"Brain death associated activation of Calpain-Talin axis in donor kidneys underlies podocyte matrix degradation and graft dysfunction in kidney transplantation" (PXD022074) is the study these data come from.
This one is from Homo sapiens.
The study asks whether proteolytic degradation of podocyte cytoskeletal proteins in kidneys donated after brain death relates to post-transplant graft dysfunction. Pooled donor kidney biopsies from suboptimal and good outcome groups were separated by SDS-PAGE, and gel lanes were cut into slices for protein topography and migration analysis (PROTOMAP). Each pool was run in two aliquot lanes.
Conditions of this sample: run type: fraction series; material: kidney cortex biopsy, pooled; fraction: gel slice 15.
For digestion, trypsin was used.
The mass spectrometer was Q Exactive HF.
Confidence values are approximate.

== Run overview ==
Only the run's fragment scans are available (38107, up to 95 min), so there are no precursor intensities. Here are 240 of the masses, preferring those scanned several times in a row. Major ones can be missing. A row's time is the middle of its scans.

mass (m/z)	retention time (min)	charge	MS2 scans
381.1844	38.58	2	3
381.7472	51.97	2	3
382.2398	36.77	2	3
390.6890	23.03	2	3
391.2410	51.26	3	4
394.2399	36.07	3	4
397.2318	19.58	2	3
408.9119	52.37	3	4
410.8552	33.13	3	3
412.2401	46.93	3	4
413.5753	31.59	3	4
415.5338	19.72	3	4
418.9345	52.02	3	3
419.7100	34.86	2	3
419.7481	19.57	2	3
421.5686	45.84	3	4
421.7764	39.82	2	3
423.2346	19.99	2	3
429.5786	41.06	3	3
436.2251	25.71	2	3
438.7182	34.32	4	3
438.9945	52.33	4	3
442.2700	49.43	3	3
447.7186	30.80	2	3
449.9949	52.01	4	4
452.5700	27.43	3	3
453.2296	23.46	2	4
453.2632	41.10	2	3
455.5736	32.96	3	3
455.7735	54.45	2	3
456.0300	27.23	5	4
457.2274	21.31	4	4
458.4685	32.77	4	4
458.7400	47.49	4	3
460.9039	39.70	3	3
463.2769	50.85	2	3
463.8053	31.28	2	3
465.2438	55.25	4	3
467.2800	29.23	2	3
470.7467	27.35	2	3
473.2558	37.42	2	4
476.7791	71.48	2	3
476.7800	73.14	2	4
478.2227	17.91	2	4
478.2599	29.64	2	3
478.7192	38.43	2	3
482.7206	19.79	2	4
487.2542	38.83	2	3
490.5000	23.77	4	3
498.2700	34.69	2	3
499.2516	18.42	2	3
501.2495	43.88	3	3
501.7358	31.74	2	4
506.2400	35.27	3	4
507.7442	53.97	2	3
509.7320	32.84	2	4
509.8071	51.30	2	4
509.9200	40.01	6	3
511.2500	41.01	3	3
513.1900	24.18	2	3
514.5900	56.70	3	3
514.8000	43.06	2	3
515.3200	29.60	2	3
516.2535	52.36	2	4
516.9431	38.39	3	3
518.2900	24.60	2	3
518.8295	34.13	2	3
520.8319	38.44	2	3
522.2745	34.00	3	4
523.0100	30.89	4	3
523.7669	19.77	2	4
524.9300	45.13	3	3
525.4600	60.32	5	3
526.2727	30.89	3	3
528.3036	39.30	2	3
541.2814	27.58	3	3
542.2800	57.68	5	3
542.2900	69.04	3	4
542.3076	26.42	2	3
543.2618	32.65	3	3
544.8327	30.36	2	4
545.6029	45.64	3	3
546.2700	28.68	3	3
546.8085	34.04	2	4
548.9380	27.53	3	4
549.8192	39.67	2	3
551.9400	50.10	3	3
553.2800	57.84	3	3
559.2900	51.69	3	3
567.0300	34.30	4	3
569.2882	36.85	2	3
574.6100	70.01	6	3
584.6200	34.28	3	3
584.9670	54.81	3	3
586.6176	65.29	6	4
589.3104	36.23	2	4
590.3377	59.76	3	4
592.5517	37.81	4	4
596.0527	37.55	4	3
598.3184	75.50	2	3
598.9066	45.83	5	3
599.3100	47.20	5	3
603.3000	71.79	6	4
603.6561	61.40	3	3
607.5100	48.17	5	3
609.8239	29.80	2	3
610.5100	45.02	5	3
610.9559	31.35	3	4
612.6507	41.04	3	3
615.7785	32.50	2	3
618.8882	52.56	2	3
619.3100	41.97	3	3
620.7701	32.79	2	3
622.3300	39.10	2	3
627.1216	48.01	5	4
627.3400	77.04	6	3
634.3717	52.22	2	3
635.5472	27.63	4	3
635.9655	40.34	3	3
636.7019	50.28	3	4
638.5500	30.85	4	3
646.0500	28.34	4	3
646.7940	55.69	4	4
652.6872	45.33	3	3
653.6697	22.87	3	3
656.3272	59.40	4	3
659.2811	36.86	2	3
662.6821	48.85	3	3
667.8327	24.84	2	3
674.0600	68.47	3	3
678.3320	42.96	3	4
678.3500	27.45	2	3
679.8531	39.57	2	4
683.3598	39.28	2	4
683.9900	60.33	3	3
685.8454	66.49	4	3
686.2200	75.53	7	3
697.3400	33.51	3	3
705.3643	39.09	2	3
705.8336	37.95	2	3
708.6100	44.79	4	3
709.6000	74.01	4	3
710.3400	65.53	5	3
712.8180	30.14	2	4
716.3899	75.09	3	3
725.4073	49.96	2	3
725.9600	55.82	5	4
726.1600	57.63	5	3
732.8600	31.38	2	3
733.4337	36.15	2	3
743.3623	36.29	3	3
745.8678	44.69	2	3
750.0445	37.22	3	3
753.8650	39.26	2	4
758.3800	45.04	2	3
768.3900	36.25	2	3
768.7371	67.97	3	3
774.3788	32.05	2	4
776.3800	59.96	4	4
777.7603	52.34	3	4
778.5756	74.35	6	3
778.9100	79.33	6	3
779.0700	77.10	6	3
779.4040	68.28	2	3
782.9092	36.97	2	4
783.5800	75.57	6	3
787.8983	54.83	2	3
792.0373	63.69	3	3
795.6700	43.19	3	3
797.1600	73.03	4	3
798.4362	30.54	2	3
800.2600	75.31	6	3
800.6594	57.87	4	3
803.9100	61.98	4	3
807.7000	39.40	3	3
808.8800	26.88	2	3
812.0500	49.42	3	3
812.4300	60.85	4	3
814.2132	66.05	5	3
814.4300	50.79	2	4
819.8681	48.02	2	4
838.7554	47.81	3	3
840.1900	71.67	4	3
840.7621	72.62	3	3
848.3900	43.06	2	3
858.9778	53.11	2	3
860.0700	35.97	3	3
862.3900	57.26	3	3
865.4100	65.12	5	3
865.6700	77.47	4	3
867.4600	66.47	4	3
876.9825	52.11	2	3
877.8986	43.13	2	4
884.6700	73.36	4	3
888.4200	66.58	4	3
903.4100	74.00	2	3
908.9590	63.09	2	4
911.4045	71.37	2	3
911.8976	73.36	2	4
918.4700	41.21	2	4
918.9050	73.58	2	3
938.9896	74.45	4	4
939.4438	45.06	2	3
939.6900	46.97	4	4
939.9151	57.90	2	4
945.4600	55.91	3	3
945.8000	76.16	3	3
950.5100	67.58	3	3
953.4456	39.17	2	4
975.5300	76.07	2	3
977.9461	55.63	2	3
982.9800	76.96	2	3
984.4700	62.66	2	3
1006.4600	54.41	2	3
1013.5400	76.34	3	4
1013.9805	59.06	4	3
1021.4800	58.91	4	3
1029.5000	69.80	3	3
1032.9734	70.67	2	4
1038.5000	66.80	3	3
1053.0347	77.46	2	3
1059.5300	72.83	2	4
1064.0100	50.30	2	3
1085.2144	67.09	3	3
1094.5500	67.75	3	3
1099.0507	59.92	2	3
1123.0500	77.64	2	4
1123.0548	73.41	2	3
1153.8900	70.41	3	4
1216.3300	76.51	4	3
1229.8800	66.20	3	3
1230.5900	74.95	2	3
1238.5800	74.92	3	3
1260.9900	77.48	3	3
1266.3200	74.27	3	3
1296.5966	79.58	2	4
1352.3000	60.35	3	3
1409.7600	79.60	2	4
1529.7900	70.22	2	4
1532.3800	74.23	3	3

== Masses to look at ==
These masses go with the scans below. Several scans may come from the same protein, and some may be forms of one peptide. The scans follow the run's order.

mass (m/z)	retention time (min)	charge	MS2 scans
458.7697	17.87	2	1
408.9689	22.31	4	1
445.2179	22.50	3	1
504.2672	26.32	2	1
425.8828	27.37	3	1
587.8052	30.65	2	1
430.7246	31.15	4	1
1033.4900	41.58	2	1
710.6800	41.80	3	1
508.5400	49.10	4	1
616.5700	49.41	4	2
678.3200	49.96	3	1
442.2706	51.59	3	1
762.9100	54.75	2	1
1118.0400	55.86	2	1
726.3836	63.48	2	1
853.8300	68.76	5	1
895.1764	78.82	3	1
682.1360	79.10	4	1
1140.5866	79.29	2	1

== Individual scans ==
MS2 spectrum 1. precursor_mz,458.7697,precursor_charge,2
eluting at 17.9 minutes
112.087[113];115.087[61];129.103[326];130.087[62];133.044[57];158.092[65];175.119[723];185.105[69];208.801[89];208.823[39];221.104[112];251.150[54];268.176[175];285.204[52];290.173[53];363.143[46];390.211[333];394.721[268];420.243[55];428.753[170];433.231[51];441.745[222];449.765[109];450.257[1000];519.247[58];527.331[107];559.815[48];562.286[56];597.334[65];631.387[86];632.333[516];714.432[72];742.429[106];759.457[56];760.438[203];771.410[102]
Suggested sequence: KRLESQR
Confidence in the match: confident, 99%
Could also be: none close
Matched peaks: 175.119 -> y(1) +R, 390.211 -> y(3) +SQ, 519.247 -> y(4) +E, 632.333 -> y(5) +L, 394.721 -> y(6) 2+ +R, 285.204 -> b(2) +KR, 527.331 -> b(4) +LE, 742.429 -> b(6) +SQ, 158.092 -> y(1)-NH3, 771.410 -> y(6)-NH3, 268.176 -> b(2)-NH3, 597.334 -> b(5)-NH3, 449.765 -> precursor-H2O 2+, 450.257 -> precursor-NH3 2+, 112.087 -> imm(R-NH3)

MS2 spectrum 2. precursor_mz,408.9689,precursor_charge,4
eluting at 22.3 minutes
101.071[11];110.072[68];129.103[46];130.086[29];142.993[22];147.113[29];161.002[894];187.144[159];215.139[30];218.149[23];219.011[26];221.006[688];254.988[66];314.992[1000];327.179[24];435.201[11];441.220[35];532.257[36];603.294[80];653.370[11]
Suggested sequence: (+26)-RGSNTTSHLHQAVAK
Confidence in the match: doubtful, 35%
Could also be: none close
Matched peaks: 147.113 -> y(1) +K, 218.149 -> y(2) +A, 653.370 -> y(6), 327.179 -> b(3) +(+26)-RGS, 441.220 -> b(4) +N, 129.103 -> y(1)-H2O, 130.086 -> y(1)-NH3, 101.071 -> imm(Q), 110.072 -> imm(H)

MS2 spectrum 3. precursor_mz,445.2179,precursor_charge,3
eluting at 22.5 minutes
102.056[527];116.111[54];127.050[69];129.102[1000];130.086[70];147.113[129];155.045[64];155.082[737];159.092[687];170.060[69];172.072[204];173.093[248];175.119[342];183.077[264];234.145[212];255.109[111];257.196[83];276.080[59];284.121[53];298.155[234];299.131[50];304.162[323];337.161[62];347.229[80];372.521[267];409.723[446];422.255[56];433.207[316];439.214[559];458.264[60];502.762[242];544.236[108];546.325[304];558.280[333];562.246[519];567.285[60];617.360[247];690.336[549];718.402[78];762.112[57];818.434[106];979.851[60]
Suggested sequence: EAEWKKEEER
Confidence in the match: confident, 99%
Could also be: none close
Matched peaks: 175.119 -> y(1) +R, 304.162 -> y(2) +E, 433.207 -> y(3) +E, 562.246 -> y(4) +E, 690.336 -> y(5) +K, 818.434 -> y(6) +K, 409.723 -> y(6) 2+, 502.762 -> y(7) 2+ +W, 567.285 -> y(8) 2+ +E, 544.236 -> y(4)-H2O, 337.161 -> y(5)-NH3 2+, 558.280 -> y(8)-H2O 2+, 183.077 -> b(2)-H2O, 102.056 -> a(1), 173.093 -> a(2), 439.214 -> precursor-H2O 3+, 257.196 -> int(KK), 159.092 -> imm(W)

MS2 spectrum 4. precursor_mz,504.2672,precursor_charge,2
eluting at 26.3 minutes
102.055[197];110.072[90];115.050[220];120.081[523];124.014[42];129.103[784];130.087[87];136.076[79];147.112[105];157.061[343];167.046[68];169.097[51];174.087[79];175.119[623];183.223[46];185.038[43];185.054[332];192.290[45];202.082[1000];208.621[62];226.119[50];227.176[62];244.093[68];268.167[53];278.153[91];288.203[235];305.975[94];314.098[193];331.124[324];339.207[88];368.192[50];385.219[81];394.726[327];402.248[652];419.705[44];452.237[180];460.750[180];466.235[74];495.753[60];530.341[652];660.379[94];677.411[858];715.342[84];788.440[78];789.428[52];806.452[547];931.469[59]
Suggested sequence: SNEFKNLR
Confidence in the match: confident, 99%
Could also be: none close
Matched peaks: 175.119 -> y(1) +R, 288.203 -> y(2) +L, 402.248 -> y(3) +N, 530.341 -> y(4) +K, 677.411 -> y(5) +F, 339.207 -> y(5) 2+, 806.452 -> y(6) +E, 460.750 -> y(7) 2+ +N, 202.082 -> b(2) +SN, 331.124 -> b(3) +E, 385.219 -> y(3)-NH3, 660.379 -> y(5)-NH3, 788.440 -> y(6)-H2O, 789.428 -> y(6)-NH3, 394.726 -> y(6)-H2O 2+, 452.237 -> y(7)-NH3 2+, 185.054 -> b(2)-NH3, 314.098 -> b(3)-NH3, 174.087 -> a(2), 495.753 -> precursor-NH3 2+, 244.093 -> int(NE), 102.055 -> imm(E), 120.081 -> imm(F)

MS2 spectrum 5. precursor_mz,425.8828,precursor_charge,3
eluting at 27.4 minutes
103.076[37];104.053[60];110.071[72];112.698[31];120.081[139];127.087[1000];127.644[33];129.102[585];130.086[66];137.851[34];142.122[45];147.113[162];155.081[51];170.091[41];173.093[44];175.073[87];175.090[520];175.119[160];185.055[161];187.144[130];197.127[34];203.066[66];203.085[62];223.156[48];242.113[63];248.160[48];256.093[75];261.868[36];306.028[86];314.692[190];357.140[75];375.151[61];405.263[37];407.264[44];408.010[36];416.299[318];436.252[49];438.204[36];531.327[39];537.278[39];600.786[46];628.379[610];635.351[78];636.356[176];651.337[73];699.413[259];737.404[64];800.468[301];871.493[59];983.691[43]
Suggested sequence: AMDSATAPDKIR
Confidence in the match: confident, 99%
Could also be: none close
Matched peaks: 175.119 -> y(1) +R, 416.299 -> y(3) +KI, 531.327 -> y(4) +D, 628.379 -> y(5) +P, 314.692 -> y(5) 2+, 699.413 -> y(6) +A, 800.468 -> y(7) +T, 871.493 -> y(8) +A, 436.252 -> y(8) 2+, 537.278 -> y(10) 2+ +DS, 203.085 -> b(2) +AM, 175.090 -> a(2), 155.081 -> int(AT-H2O), 173.093 -> int(AT), 175.073 -> int(DS-CO), 185.055 -> int(DS-H2O), 203.066 -> int(DS), 375.151 -> int(DSAT), 104.053 -> imm(M)

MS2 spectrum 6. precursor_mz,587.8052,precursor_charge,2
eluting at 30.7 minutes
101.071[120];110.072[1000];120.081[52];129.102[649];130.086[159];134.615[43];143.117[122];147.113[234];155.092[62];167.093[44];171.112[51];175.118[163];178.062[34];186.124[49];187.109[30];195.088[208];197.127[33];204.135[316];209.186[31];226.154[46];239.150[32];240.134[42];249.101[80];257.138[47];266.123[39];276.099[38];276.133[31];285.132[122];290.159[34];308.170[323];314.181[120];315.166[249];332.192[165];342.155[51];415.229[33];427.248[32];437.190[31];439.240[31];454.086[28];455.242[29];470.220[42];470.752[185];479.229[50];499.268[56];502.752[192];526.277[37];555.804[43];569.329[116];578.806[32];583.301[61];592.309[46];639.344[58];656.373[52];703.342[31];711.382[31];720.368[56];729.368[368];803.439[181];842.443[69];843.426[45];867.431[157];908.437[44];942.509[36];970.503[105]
Suggested sequence: IGHFQLM(ox)QGK
Confidence in the match: confident, 99%
Could also be: none close
Matched peaks: 147.113 -> y(1) +K, 204.135 -> y(2) +G, 332.192 -> y(3) +Q, 479.229 -> y(4) +M(ox), 592.309 -> y(5) +L, 720.368 -> y(6) +Q, 867.431 -> y(7) +F, 502.752 -> y(8) 2+ +H, 171.112 -> b(2) +IG, 308.170 -> b(3) +H, 455.242 -> b(4) +F, 583.301 -> b(5) +Q, 843.426 -> b(7) +LM(ox), 129.102 -> y(1)-H2O, 130.086 -> y(1)-NH3, 186.124 -> y(2)-H2O, 187.109 -> y(2)-NH3, 314.181 -> y(3)-H2O, 315.166 -> y(3)-NH3, 415.229 -> y(4)-CH4SO, 656.373 -> y(6)-CH4SO, 703.342 -> y(6)-NH3, 803.439 -> y(7)-CH4SO, 470.752 -> y(8)-CH4SO 2+, 290.159 -> b(3)-H2O, 143.117 -> a(2), 555.804 -> precursor-CH4SO 2+, 578.806 -> precursor-H2O 2+, 167.093 -> int(GH-CO), 195.088 -> int(GH), 257.138 -> int(HF-CO), 276.099 -> int(M(ox)Q), 276.133 -> int(FQ), 285.132 -> int(HF), 342.155 -> int(GHF), 526.277 -> int(HFQL), 101.071 -> imm(Q), 110.072 -> imm(H), 120.081 -> imm(F)

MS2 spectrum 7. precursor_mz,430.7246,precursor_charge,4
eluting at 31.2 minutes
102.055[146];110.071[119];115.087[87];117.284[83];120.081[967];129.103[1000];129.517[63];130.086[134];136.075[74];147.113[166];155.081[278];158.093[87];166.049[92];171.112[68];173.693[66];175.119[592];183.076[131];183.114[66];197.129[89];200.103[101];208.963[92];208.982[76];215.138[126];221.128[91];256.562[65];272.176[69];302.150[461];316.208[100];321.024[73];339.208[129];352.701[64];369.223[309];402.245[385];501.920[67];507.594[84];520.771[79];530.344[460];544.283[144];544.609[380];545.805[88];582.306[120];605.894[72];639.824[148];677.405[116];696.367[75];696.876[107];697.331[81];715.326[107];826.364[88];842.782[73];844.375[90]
Relative to scan 4, the neutral mass is about 712.35 Da heavier. The peaks in common include scan 4's y(1), y(3), y(4), y(5) and y(5) 2+.
Suggested sequence: AQEIDRSNEFKNLR
Confidence in the match: confident, 99%
Could also be: none close
Matched peaks: 175.119 -> y(1) +R, 402.245 -> y(3) +NL, 530.344 -> y(4) +K, 677.405 -> y(5) +F, 339.208 -> y(5) 2+, 582.306 -> y(9) 2+, 639.824 -> y(10) 2+ +D, 696.367 -> y(11) 2+ +I, 507.594 -> y(12) 3+ +E, 200.103 -> b(2) +AQ, 158.093 -> y(1)-NH3, 183.076 -> b(2)-NH3, 102.055 -> imm(E), 120.081 -> imm(F)

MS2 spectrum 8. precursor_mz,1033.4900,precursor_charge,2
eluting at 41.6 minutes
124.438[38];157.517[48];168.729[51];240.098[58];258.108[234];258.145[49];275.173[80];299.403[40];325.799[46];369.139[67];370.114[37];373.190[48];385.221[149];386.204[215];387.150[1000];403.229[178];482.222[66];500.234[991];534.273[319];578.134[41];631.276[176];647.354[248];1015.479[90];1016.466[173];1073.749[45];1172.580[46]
Suggested sequence: EQELRAC(cam)EM(ox)VLEETRR picked at isotope +1
Confidence in the match: doubtful, 30%
Could also be: none close
Matched peaks: 258.108 -> b(2) +EQ, 387.150 -> b(3) +E, 500.234 -> b(4) +L, 1016.466 -> b(8), 240.098 -> b(2)-H2O, 369.139 -> b(3)-H2O, 482.222 -> b(4)-H2O

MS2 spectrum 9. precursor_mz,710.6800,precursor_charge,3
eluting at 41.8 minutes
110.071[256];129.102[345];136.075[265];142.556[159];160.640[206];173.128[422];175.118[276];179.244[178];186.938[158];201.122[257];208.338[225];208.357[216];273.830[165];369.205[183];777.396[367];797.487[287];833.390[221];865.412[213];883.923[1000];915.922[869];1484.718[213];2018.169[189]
Suggested sequence: LSVTATRENM(ox)AYTVEC(cam)LR
Confidence in the match: fairly confident, 90%
Could also be: none close
Matched peaks: 175.118 -> y(1) +R, 777.396 -> y(6), 865.412 -> y(14) 2+, 915.922 -> y(15) 2+ +T, 201.122 -> b(2) +LS, 883.923 -> y(15)-CH4SO 2+, 833.390 -> b(15)-NH3 2+, 173.128 -> a(2), 136.075 -> imm(Y)

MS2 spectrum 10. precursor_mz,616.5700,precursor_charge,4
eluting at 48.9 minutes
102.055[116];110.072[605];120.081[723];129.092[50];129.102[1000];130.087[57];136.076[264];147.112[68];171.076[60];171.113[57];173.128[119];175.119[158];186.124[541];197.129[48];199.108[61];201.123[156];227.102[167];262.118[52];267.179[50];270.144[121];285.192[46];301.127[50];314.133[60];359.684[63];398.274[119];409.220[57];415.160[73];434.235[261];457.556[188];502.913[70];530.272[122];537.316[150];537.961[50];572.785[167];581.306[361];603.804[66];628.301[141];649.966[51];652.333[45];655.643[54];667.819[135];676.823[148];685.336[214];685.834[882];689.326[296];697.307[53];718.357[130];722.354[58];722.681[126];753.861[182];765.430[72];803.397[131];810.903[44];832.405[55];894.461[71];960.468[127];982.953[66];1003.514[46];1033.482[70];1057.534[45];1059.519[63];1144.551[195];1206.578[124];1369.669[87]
Suggested sequence: IGKVTSEELHYFVQNHFTSAR
Confidence in the match: fairly confident, 90%
Could also be: none close
Matched peaks: 175.119 -> y(1) +R, 434.235 -> y(4) +TSA, 581.306 -> y(5) +F, 718.357 -> y(6) +H, 359.684 -> y(6) 2+, 832.405 -> y(7) +N, 960.468 -> y(8) +Q, 1059.519 -> y(9) +V, 530.272 -> y(9) 2+, 1206.578 -> y(10) +F, 603.804 -> y(10) 2+, 1369.669 -> y(11) +Y, 685.336 -> y(11) 2+, 753.861 -> y(12) 2+ +H, 502.913 -> y(12) 3+, 982.953 -> y(16) 2+, 655.643 -> y(16) 3+, 1033.482 -> y(17) 2+ +T, 689.326 -> y(17) 3+, 722.354 -> y(18) 3+ +V, 171.113 -> b(2) +IG, 398.274 -> b(4) +KV, 676.823 -> y(11)-NH3 2+, 1057.534 -> b(18)-NH3 2+, 173.128 -> int(VT-CO), 186.124 -> int(GK), 201.123 -> int(VT), 285.192 -> int(GKV), 301.127 -> int(HY), 102.055 -> imm(E), 110.072 -> imm(H), 120.081 -> imm(F), 136.076 -> imm(Y)

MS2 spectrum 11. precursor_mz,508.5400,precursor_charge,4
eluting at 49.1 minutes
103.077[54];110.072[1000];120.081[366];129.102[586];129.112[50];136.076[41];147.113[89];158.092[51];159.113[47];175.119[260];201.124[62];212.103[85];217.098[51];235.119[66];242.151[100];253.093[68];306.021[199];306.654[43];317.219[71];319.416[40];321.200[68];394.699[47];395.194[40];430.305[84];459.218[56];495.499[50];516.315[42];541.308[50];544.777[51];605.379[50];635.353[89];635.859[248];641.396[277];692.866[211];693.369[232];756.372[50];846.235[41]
Suggested sequence: LQPHSNGKVDLSLPNIGIK picked at isotope +1
Confidence in the match: tentative, 50%
Could also be: LQPHSN(deam)GKVDLSLPNIGIK (doubtful, 35%)
The 1 Da shift has two readings: isotope or deamidation.
Matched peaks for the leading candidate: 147.113 -> y(1) +K, 317.219 -> y(3) +GI, 159.113 -> y(3) 2+, 430.305 -> y(4) +I, 641.396 -> y(6) +PN, 321.200 -> y(6) 2+, 242.151 -> b(2) +LQ, 129.102 -> y(1)-H2O, 110.072 -> imm(H)

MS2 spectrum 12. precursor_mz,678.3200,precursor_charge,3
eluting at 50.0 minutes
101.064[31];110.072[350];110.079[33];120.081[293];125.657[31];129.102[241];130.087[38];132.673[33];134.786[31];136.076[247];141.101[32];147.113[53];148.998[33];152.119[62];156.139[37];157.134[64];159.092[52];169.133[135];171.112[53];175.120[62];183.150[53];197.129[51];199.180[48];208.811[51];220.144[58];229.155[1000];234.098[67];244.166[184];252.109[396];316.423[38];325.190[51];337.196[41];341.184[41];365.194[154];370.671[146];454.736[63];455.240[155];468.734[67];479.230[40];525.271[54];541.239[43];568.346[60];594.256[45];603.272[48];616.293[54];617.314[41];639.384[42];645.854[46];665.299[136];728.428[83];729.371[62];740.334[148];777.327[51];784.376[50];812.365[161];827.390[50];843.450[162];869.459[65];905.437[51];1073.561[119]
Suggested sequence: GGHINDAFM(ox)TEDERLTPL picked at isotope +1
Confidence in the match: confident, 99%
Could also be: none close
Matched peaks: 229.155 -> y(2) +PL, 728.428 -> y(6), 843.450 -> y(7) +D, 1073.561 -> y(9) +TE, 252.109 -> b(3) +GGH, 365.194 -> b(4) +I, 479.230 -> b(5) +N, 594.256 -> b(6) +D, 665.299 -> b(7) +A, 812.365 -> b(8) +F, 234.098 -> b(3)-H2O, 337.196 -> a(4), 784.376 -> a(8), 110.072 -> imm(H), 120.081 -> imm(F)

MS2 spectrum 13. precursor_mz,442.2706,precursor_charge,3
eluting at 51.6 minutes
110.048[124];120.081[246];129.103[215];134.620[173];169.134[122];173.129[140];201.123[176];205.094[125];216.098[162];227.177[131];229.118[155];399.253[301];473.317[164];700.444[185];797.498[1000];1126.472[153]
Suggested sequence: VDLSLPNIGIKR
Confidence in the match: fairly confident, 90%
Could also be: none close
Matched peaks: 473.317 -> y(4), 700.444 -> y(6) +NI, 797.498 -> y(7) +P, 399.253 -> y(7) 2+, 173.129 -> int(LS-CO), 201.123 -> int(LS), 229.118 -> int(DL)

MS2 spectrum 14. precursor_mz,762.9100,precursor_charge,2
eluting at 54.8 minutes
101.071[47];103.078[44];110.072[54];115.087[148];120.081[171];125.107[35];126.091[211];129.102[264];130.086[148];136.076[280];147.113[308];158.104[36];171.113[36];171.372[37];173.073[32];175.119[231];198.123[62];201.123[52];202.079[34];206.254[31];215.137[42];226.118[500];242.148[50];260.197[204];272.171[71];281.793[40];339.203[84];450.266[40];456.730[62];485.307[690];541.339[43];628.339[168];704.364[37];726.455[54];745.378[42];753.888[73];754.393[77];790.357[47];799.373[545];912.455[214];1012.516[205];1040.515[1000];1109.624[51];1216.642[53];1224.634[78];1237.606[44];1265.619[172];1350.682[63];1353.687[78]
Suggested sequence: (ac)-RWEVADLQPQLK
Confidence in the match: doubtful, 25%
Could also be: none close
Matched peaks: 147.113 -> y(1) +K, 260.197 -> y(2) +L, 485.307 -> y(4) +PQ, 726.455 -> y(6) +LQ, 799.373 -> b(6), 912.455 -> b(7) +L, 456.730 -> b(7) 2+, 1040.515 -> b(8) +Q, 1265.619 -> b(10) +PQ, 129.102 -> y(1)-H2O, 130.086 -> y(1)-NH3, 1012.516 -> a(8), 754.393 -> precursor-NH3 2+, 171.113 -> int(VA), 198.123 -> int(QP-CO), 226.118 -> int(QP), 242.148 -> int(LQ), 339.203 -> int(LQP), 101.071 -> imm(Q)

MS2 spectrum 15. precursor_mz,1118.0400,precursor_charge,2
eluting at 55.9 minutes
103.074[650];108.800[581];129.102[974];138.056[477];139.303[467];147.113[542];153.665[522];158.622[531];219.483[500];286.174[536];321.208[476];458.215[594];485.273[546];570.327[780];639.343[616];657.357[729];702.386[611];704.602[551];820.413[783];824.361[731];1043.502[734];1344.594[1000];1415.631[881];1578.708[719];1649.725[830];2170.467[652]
Suggested sequence: TALGDKAYAWDTNEEYLFK
Confidence in the match: confident, 99%
Could also be: none close
Matched peaks: 147.113 -> y(1) +K, 570.327 -> y(4) +YLF, 1043.502 -> y(8), 1344.594 -> y(10) +WD, 1415.631 -> y(11) +A, 1578.708 -> y(12) +Y, 1649.725 -> y(13) +A, 286.174 -> b(3) +TAL, 458.215 -> b(5) +GD, 657.357 -> b(7) +KA, 820.413 -> b(8) +Y, 129.102 -> y(1)-H2O, 639.343 -> b(7)-H2O, 824.361 -> b(15)-H2O 2+

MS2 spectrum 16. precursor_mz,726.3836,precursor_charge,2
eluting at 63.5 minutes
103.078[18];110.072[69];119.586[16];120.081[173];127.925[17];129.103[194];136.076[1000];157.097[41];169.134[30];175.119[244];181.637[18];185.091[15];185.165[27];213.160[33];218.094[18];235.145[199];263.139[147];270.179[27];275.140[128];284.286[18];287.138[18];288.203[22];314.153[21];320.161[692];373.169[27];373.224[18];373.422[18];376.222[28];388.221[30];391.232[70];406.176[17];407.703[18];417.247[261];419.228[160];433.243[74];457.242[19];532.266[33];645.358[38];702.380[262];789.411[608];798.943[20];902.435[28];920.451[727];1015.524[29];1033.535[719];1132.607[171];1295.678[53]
Suggested sequence: GVYVLMSGLDLER
Confidence in the match: confident, 99%
Could also be: none close
Matched peaks: 175.119 -> y(1) +R, 417.247 -> y(3) +LE, 645.358 -> y(5) +LD, 702.380 -> y(6) +G, 789.411 -> y(7) +S, 920.451 -> y(8) +M, 1033.535 -> y(9) +L, 1132.607 -> y(10) +V, 1295.678 -> y(11) +Y, 157.097 -> b(2) +GV, 320.161 -> b(3) +Y, 419.228 -> b(4) +V, 287.138 -> y(2)-NH3, 902.435 -> y(8)-H2O, 1015.524 -> y(9)-H2O, 129.103 -> a(2), 391.232 -> a(4), 185.165 -> int(VL-CO), 213.160 -> int(VL), 235.145 -> int(VY-CO), 263.139 -> int(VY), 373.169 -> int(SGLD), 376.222 -> int(YVL), 136.076 -> imm(Y)

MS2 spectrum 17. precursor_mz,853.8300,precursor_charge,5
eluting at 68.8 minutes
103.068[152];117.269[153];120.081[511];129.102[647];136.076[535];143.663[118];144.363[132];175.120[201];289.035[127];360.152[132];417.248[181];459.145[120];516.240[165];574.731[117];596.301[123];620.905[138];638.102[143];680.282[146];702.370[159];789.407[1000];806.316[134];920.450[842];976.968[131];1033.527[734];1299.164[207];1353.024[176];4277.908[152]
Suggested sequence: GSNTC(cam)ELIFEDC(cam)KIPAAN(deam)ILGHENKGVYVLMSGLDLER picked at isotope +1
Confidence in the match: doubtful, 20%
Could also be: GSNTC(cam)ELIFEDC(cam)KIPAANILGHENKGVYVLMSGLDLER picked at isotope +2 (doubtful, 20%); GSNTC(cam)ELIFEDC(cam)KIPAANILGHEN(deam)KGVYVLMSGLDLER picked at isotope +1 (doubtful, 20%)
The 1 Da shift has two readings: isotope or deamidation.
Matched peaks for the leading candidate: 175.120 -> y(1) +R, 417.248 -> y(3) +LE, 702.370 -> y(6) +GLD, 789.407 -> y(7) +S, 920.450 -> y(8) +M, 1033.527 -> y(9) +L, 1299.164 -> y(24) 2+, 360.152 -> b(4), 120.081 -> imm(F), 136.076 -> imm(Y)

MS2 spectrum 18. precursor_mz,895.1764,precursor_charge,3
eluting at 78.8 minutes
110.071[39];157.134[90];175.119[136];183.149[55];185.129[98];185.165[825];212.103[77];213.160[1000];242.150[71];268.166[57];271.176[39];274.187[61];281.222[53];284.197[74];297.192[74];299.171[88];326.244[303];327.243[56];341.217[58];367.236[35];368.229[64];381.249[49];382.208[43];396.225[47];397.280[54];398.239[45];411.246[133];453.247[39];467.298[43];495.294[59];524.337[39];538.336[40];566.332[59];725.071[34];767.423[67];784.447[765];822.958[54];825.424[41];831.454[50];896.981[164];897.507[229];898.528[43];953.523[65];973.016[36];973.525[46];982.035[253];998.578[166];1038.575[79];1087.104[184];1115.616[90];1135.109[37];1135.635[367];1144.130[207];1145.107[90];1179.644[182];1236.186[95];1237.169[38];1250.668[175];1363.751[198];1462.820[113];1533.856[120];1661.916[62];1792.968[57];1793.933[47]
Suggested sequence: LVLAGGPLGLMQAVLDHTIPYLHVR
Confidence in the match: confident, 99%
Could also be: none close
Matched peaks: 175.119 -> y(1) +R, 274.187 -> y(2) +V, 411.246 -> y(3) +H, 784.447 -> y(6) +PYL, 998.578 -> y(8) +TI, 1135.635 -> y(9) +H, 1250.668 -> y(10) +D, 1363.751 -> y(11) +L, 1462.820 -> y(12) +V, 1533.856 -> y(13) +A, 1661.916 -> y(14) +Q, 831.454 -> y(14) 2+, 1792.968 -> y(15) +M, 896.981 -> y(15) 2+, 953.523 -> y(16) 2+ +L, 982.035 -> y(17) 2+ +G, 1038.575 -> y(18) 2+ +L, 1087.104 -> y(19) 2+ +P, 1115.616 -> y(20) 2+ +G, 1144.130 -> y(21) 2+ +G, 1179.644 -> y(22) 2+ +A, 1236.186 -> y(23) 2+ +L, 213.160 -> b(2) +LV, 326.244 -> b(3) +L, 397.280 -> b(4) +A, 973.525 -> y(17)-NH3 2+, 1135.109 -> y(21)-H2O 2+, 185.165 -> a(2), 157.134 -> int(LA-CO), 185.129 -> int(LA), 212.103 -> int(GGP), 242.150 -> int(LAG), 268.166 -> int(GPL), 284.197 -> int(VLA), 299.171 -> int(QAV), 341.217 -> int(VLAG), 381.249 -> int(PLGL), 110.071 -> imm(H)

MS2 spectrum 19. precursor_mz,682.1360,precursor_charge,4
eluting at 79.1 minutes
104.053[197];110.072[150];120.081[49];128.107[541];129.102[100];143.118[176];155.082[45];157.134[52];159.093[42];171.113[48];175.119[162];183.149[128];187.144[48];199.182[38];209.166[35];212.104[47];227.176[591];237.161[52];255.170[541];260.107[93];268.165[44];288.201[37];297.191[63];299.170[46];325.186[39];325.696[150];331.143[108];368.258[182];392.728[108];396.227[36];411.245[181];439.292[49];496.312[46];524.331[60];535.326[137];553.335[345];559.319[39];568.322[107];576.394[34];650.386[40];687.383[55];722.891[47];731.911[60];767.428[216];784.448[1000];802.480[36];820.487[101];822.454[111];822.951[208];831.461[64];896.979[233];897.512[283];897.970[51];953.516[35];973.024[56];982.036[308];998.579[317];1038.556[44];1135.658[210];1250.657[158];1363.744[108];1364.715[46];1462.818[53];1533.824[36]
Relative to scan 18, the neutral mass is about 42.01 Da heavier. Shared peaks include scan 18's y(8), y(10), y(11), y(12), y(14) 2+, y(15) 2+, y(16) 2+ and y(17) 2+. Moved by the same mass: that scan's b(2) to 255.170, b(3) to 368.258, b(4) to 439.292.
Suggested sequence: (ac)-LVLAGGPLGLMQAVLDHTIPYLHVR
Confidence in the match: fairly confident, 85%
Could also be: none close
Matched peaks: 175.119 -> y(1) +R, 411.245 -> y(3) +HV, 524.331 -> y(4) +L, 687.383 -> y(5) +Y, 784.448 -> y(6) +P, 392.728 -> y(6) 2+, 998.579 -> y(8) +TI, 568.322 -> y(9) 2+ +H, 1250.657 -> y(10) +D, 1363.744 -> y(11) +L, 1462.818 -> y(12) +V, 731.911 -> y(12) 2+, 767.428 -> y(13) 2+ +A, 831.461 -> y(14) 2+ +Q, 896.979 -> y(15) 2+ +M, 953.516 -> y(16) 2+ +L, 982.036 -> y(17) 2+ +G, 255.170 -> b(2) +(ac)-LV, 368.258 -> b(3) +L, 439.292 -> b(4) +A, 496.312 -> b(5) +G, 553.335 -> b(6) +G, 650.386 -> b(7) +P, 820.487 -> b(9) +LG, 559.319 -> y(9)-H2O 2+, 822.454 -> y(14)-H2O 2+, 822.951 -> y(14)-NH3 2+, 973.024 -> y(17)-H2O 2+, 237.161 -> b(2)-H2O, 535.326 -> b(6)-H2O, 802.480 -> b(9)-H2O, 128.107 -> a(1), 227.176 -> a(2), 143.118 -> int(LG-CO), 155.082 -> int(GP), 171.113 -> int(LG), 212.104 -> int(GGP), 260.107 -> int(MQ), 268.165 -> int(GPL), 299.170 -> int(QAV), 325.186 -> int(GGPL), 331.143 -> int(MQA), 104.053 -> imm(M), 110.072 -> imm(H)

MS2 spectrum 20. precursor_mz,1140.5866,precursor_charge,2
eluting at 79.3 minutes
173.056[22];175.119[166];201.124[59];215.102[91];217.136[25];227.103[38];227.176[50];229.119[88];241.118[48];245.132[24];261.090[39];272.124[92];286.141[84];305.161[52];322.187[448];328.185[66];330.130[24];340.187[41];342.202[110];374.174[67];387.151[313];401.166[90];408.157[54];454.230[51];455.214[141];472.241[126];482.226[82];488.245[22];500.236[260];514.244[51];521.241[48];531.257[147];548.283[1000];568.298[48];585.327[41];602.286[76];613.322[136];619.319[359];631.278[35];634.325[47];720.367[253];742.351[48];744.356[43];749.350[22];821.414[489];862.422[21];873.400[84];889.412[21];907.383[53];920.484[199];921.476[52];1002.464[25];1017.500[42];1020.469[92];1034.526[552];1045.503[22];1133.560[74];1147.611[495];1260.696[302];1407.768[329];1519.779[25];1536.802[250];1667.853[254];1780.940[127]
Suggested sequence: GDVDILMEFLLNVTTAPEFR
Confidence in the match: confident, 99%
Could also be: none close
Matched peaks: 175.119 -> y(1) +R, 322.187 -> y(2) +F, 548.283 -> y(4) +PE, 619.319 -> y(5) +A, 720.367 -> y(6) +T, 821.414 -> y(7) +T, 920.484 -> y(8) +V, 1034.526 -> y(9) +N, 1147.611 -> y(10) +L, 1260.696 -> y(11) +L, 1407.768 -> y(12) +F, 1536.802 -> y(13) +E, 1667.853 -> y(14) +M, 1780.940 -> y(15) +L, 173.056 -> b(2) +GD, 272.124 -> b(3) +V, 387.151 -> b(4) +D, 500.236 -> b(5) +I, 613.322 -> b(6) +L, 744.356 -> b(7) +M, 873.400 -> b(8) +E, 1020.469 -> b(9) +F, 1133.560 -> b(10) +L, 305.161 -> y(2)-NH3, 531.257 -> y(4)-NH3, 1017.500 -> y(9)-NH3, 1519.779 -> y(13)-NH3, 482.226 -> b(5)-H2O, 1002.464 -> b(9)-H2O, 472.241 -> a(5), 585.327 -> a(6), 201.124 -> int(VT), 215.102 -> int(DV), 217.136 -> int(LM-CO), 227.103 -> int(PE), 227.176 -> int(IL), 229.119 -> int(DI), 245.132 -> int(LM), 261.090 -> int(ME), 328.185 -> int(VDI), 330.130 -> int(DVD), 342.202 -> int(DIL), 374.174 -> int(LME), 408.157 -> int(MEF), 521.241 -> int(LMEF)

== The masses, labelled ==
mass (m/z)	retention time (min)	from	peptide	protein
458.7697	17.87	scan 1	KRLESQR	DDRGK1
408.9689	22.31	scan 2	(+26)-RGSNTTSHLHQAVAK (only a guess)	UQCRC2, if the peptide is right
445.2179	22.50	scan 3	EAEWKKEEER	DDRGK1
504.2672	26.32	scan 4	SNEFKNLR	IVD
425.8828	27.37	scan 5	AMDSATAPDKIR	ACP6
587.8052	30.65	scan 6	IGHFQLM(ox)QGK	IVD
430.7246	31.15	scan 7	AQEIDRSNEFKNLR	IVD
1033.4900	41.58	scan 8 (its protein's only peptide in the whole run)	EQELRAC(cam)EM(ox)VLEETRR picked at isotope +1 (only a guess)	RAB11FIP3, if the peptide is right (rests on one peptide)
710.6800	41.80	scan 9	LSVTATRENM(ox)AYTVEC(cam)LR	UQCRC2
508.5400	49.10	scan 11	LQPHSNGKVDLSLPNIGIK picked at isotope +1 (uncertain)	MVK
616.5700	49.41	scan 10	IGKVTSEELHYFVQNHFTSAR	UQCRC2
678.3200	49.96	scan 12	GGHINDAFM(ox)TEDERLTPL picked at isotope +1	CLTRN
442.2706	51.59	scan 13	VDLSLPNIGIKR	MVK
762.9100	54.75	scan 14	(ac)-RWEVADLQPQLK (only a guess)	UQCRC2, if the peptide is right
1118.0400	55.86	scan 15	TALGDKAYAWDTNEEYLFK	CLTRN
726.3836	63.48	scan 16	GVYVLMSGLDLER	IVD
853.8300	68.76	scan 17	GSNTC(cam)ELIFEDC(cam)KIPAAN(deam)ILGHENKGVYVLMSGLDLER picked at isotope +1 (only a guess)	IVD, if the peptide is right
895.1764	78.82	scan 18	LVLAGGPLGLMQAVLDHTIPYLHVR	IVD
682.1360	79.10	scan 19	(ac)-LVLAGGPLGLMQAVLDHTIPYLHVR	IVD
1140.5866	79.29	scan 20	GDVDILMEFLLNVTTAPEFR	UQCRC2

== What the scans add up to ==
- Scans 1 and 3: 2 peptides of DDRGK domain-containing protein 1 (DDRGK1, Q96HY6). These scans cover residues 146-162 of its 314 residues.
- Scans 4, 6, 7, 16, 18 and 19: 5 peptides of Isovaleryl-CoA dehydrogenase, mitochondrial (IVD, P26440). These scans cover residues 68-81, 275-312 and 319-328 of its 426 residues. Scan 17 may belong here too.
- Scans 9, 10 and 20: 3 peptides of Cytochrome b-c1 complex subunit 2, mitochondrial (UQCRC2, P22695). These scans cover residues 110-147 and 197-217 of its 453 residues. Scans 2 and 14 may belong here too.
- Scans 11 and 13: 2 peptides of Mevalonate kinase (MVK, Q03426). These scans cover residues 41-60 of its 396 residues.
- Scans 12 and 15: 2 peptides of Collectrin (CLTRN, Q9HBJ8). These scans cover residues 33-51 and 205-222 of its 222 residues.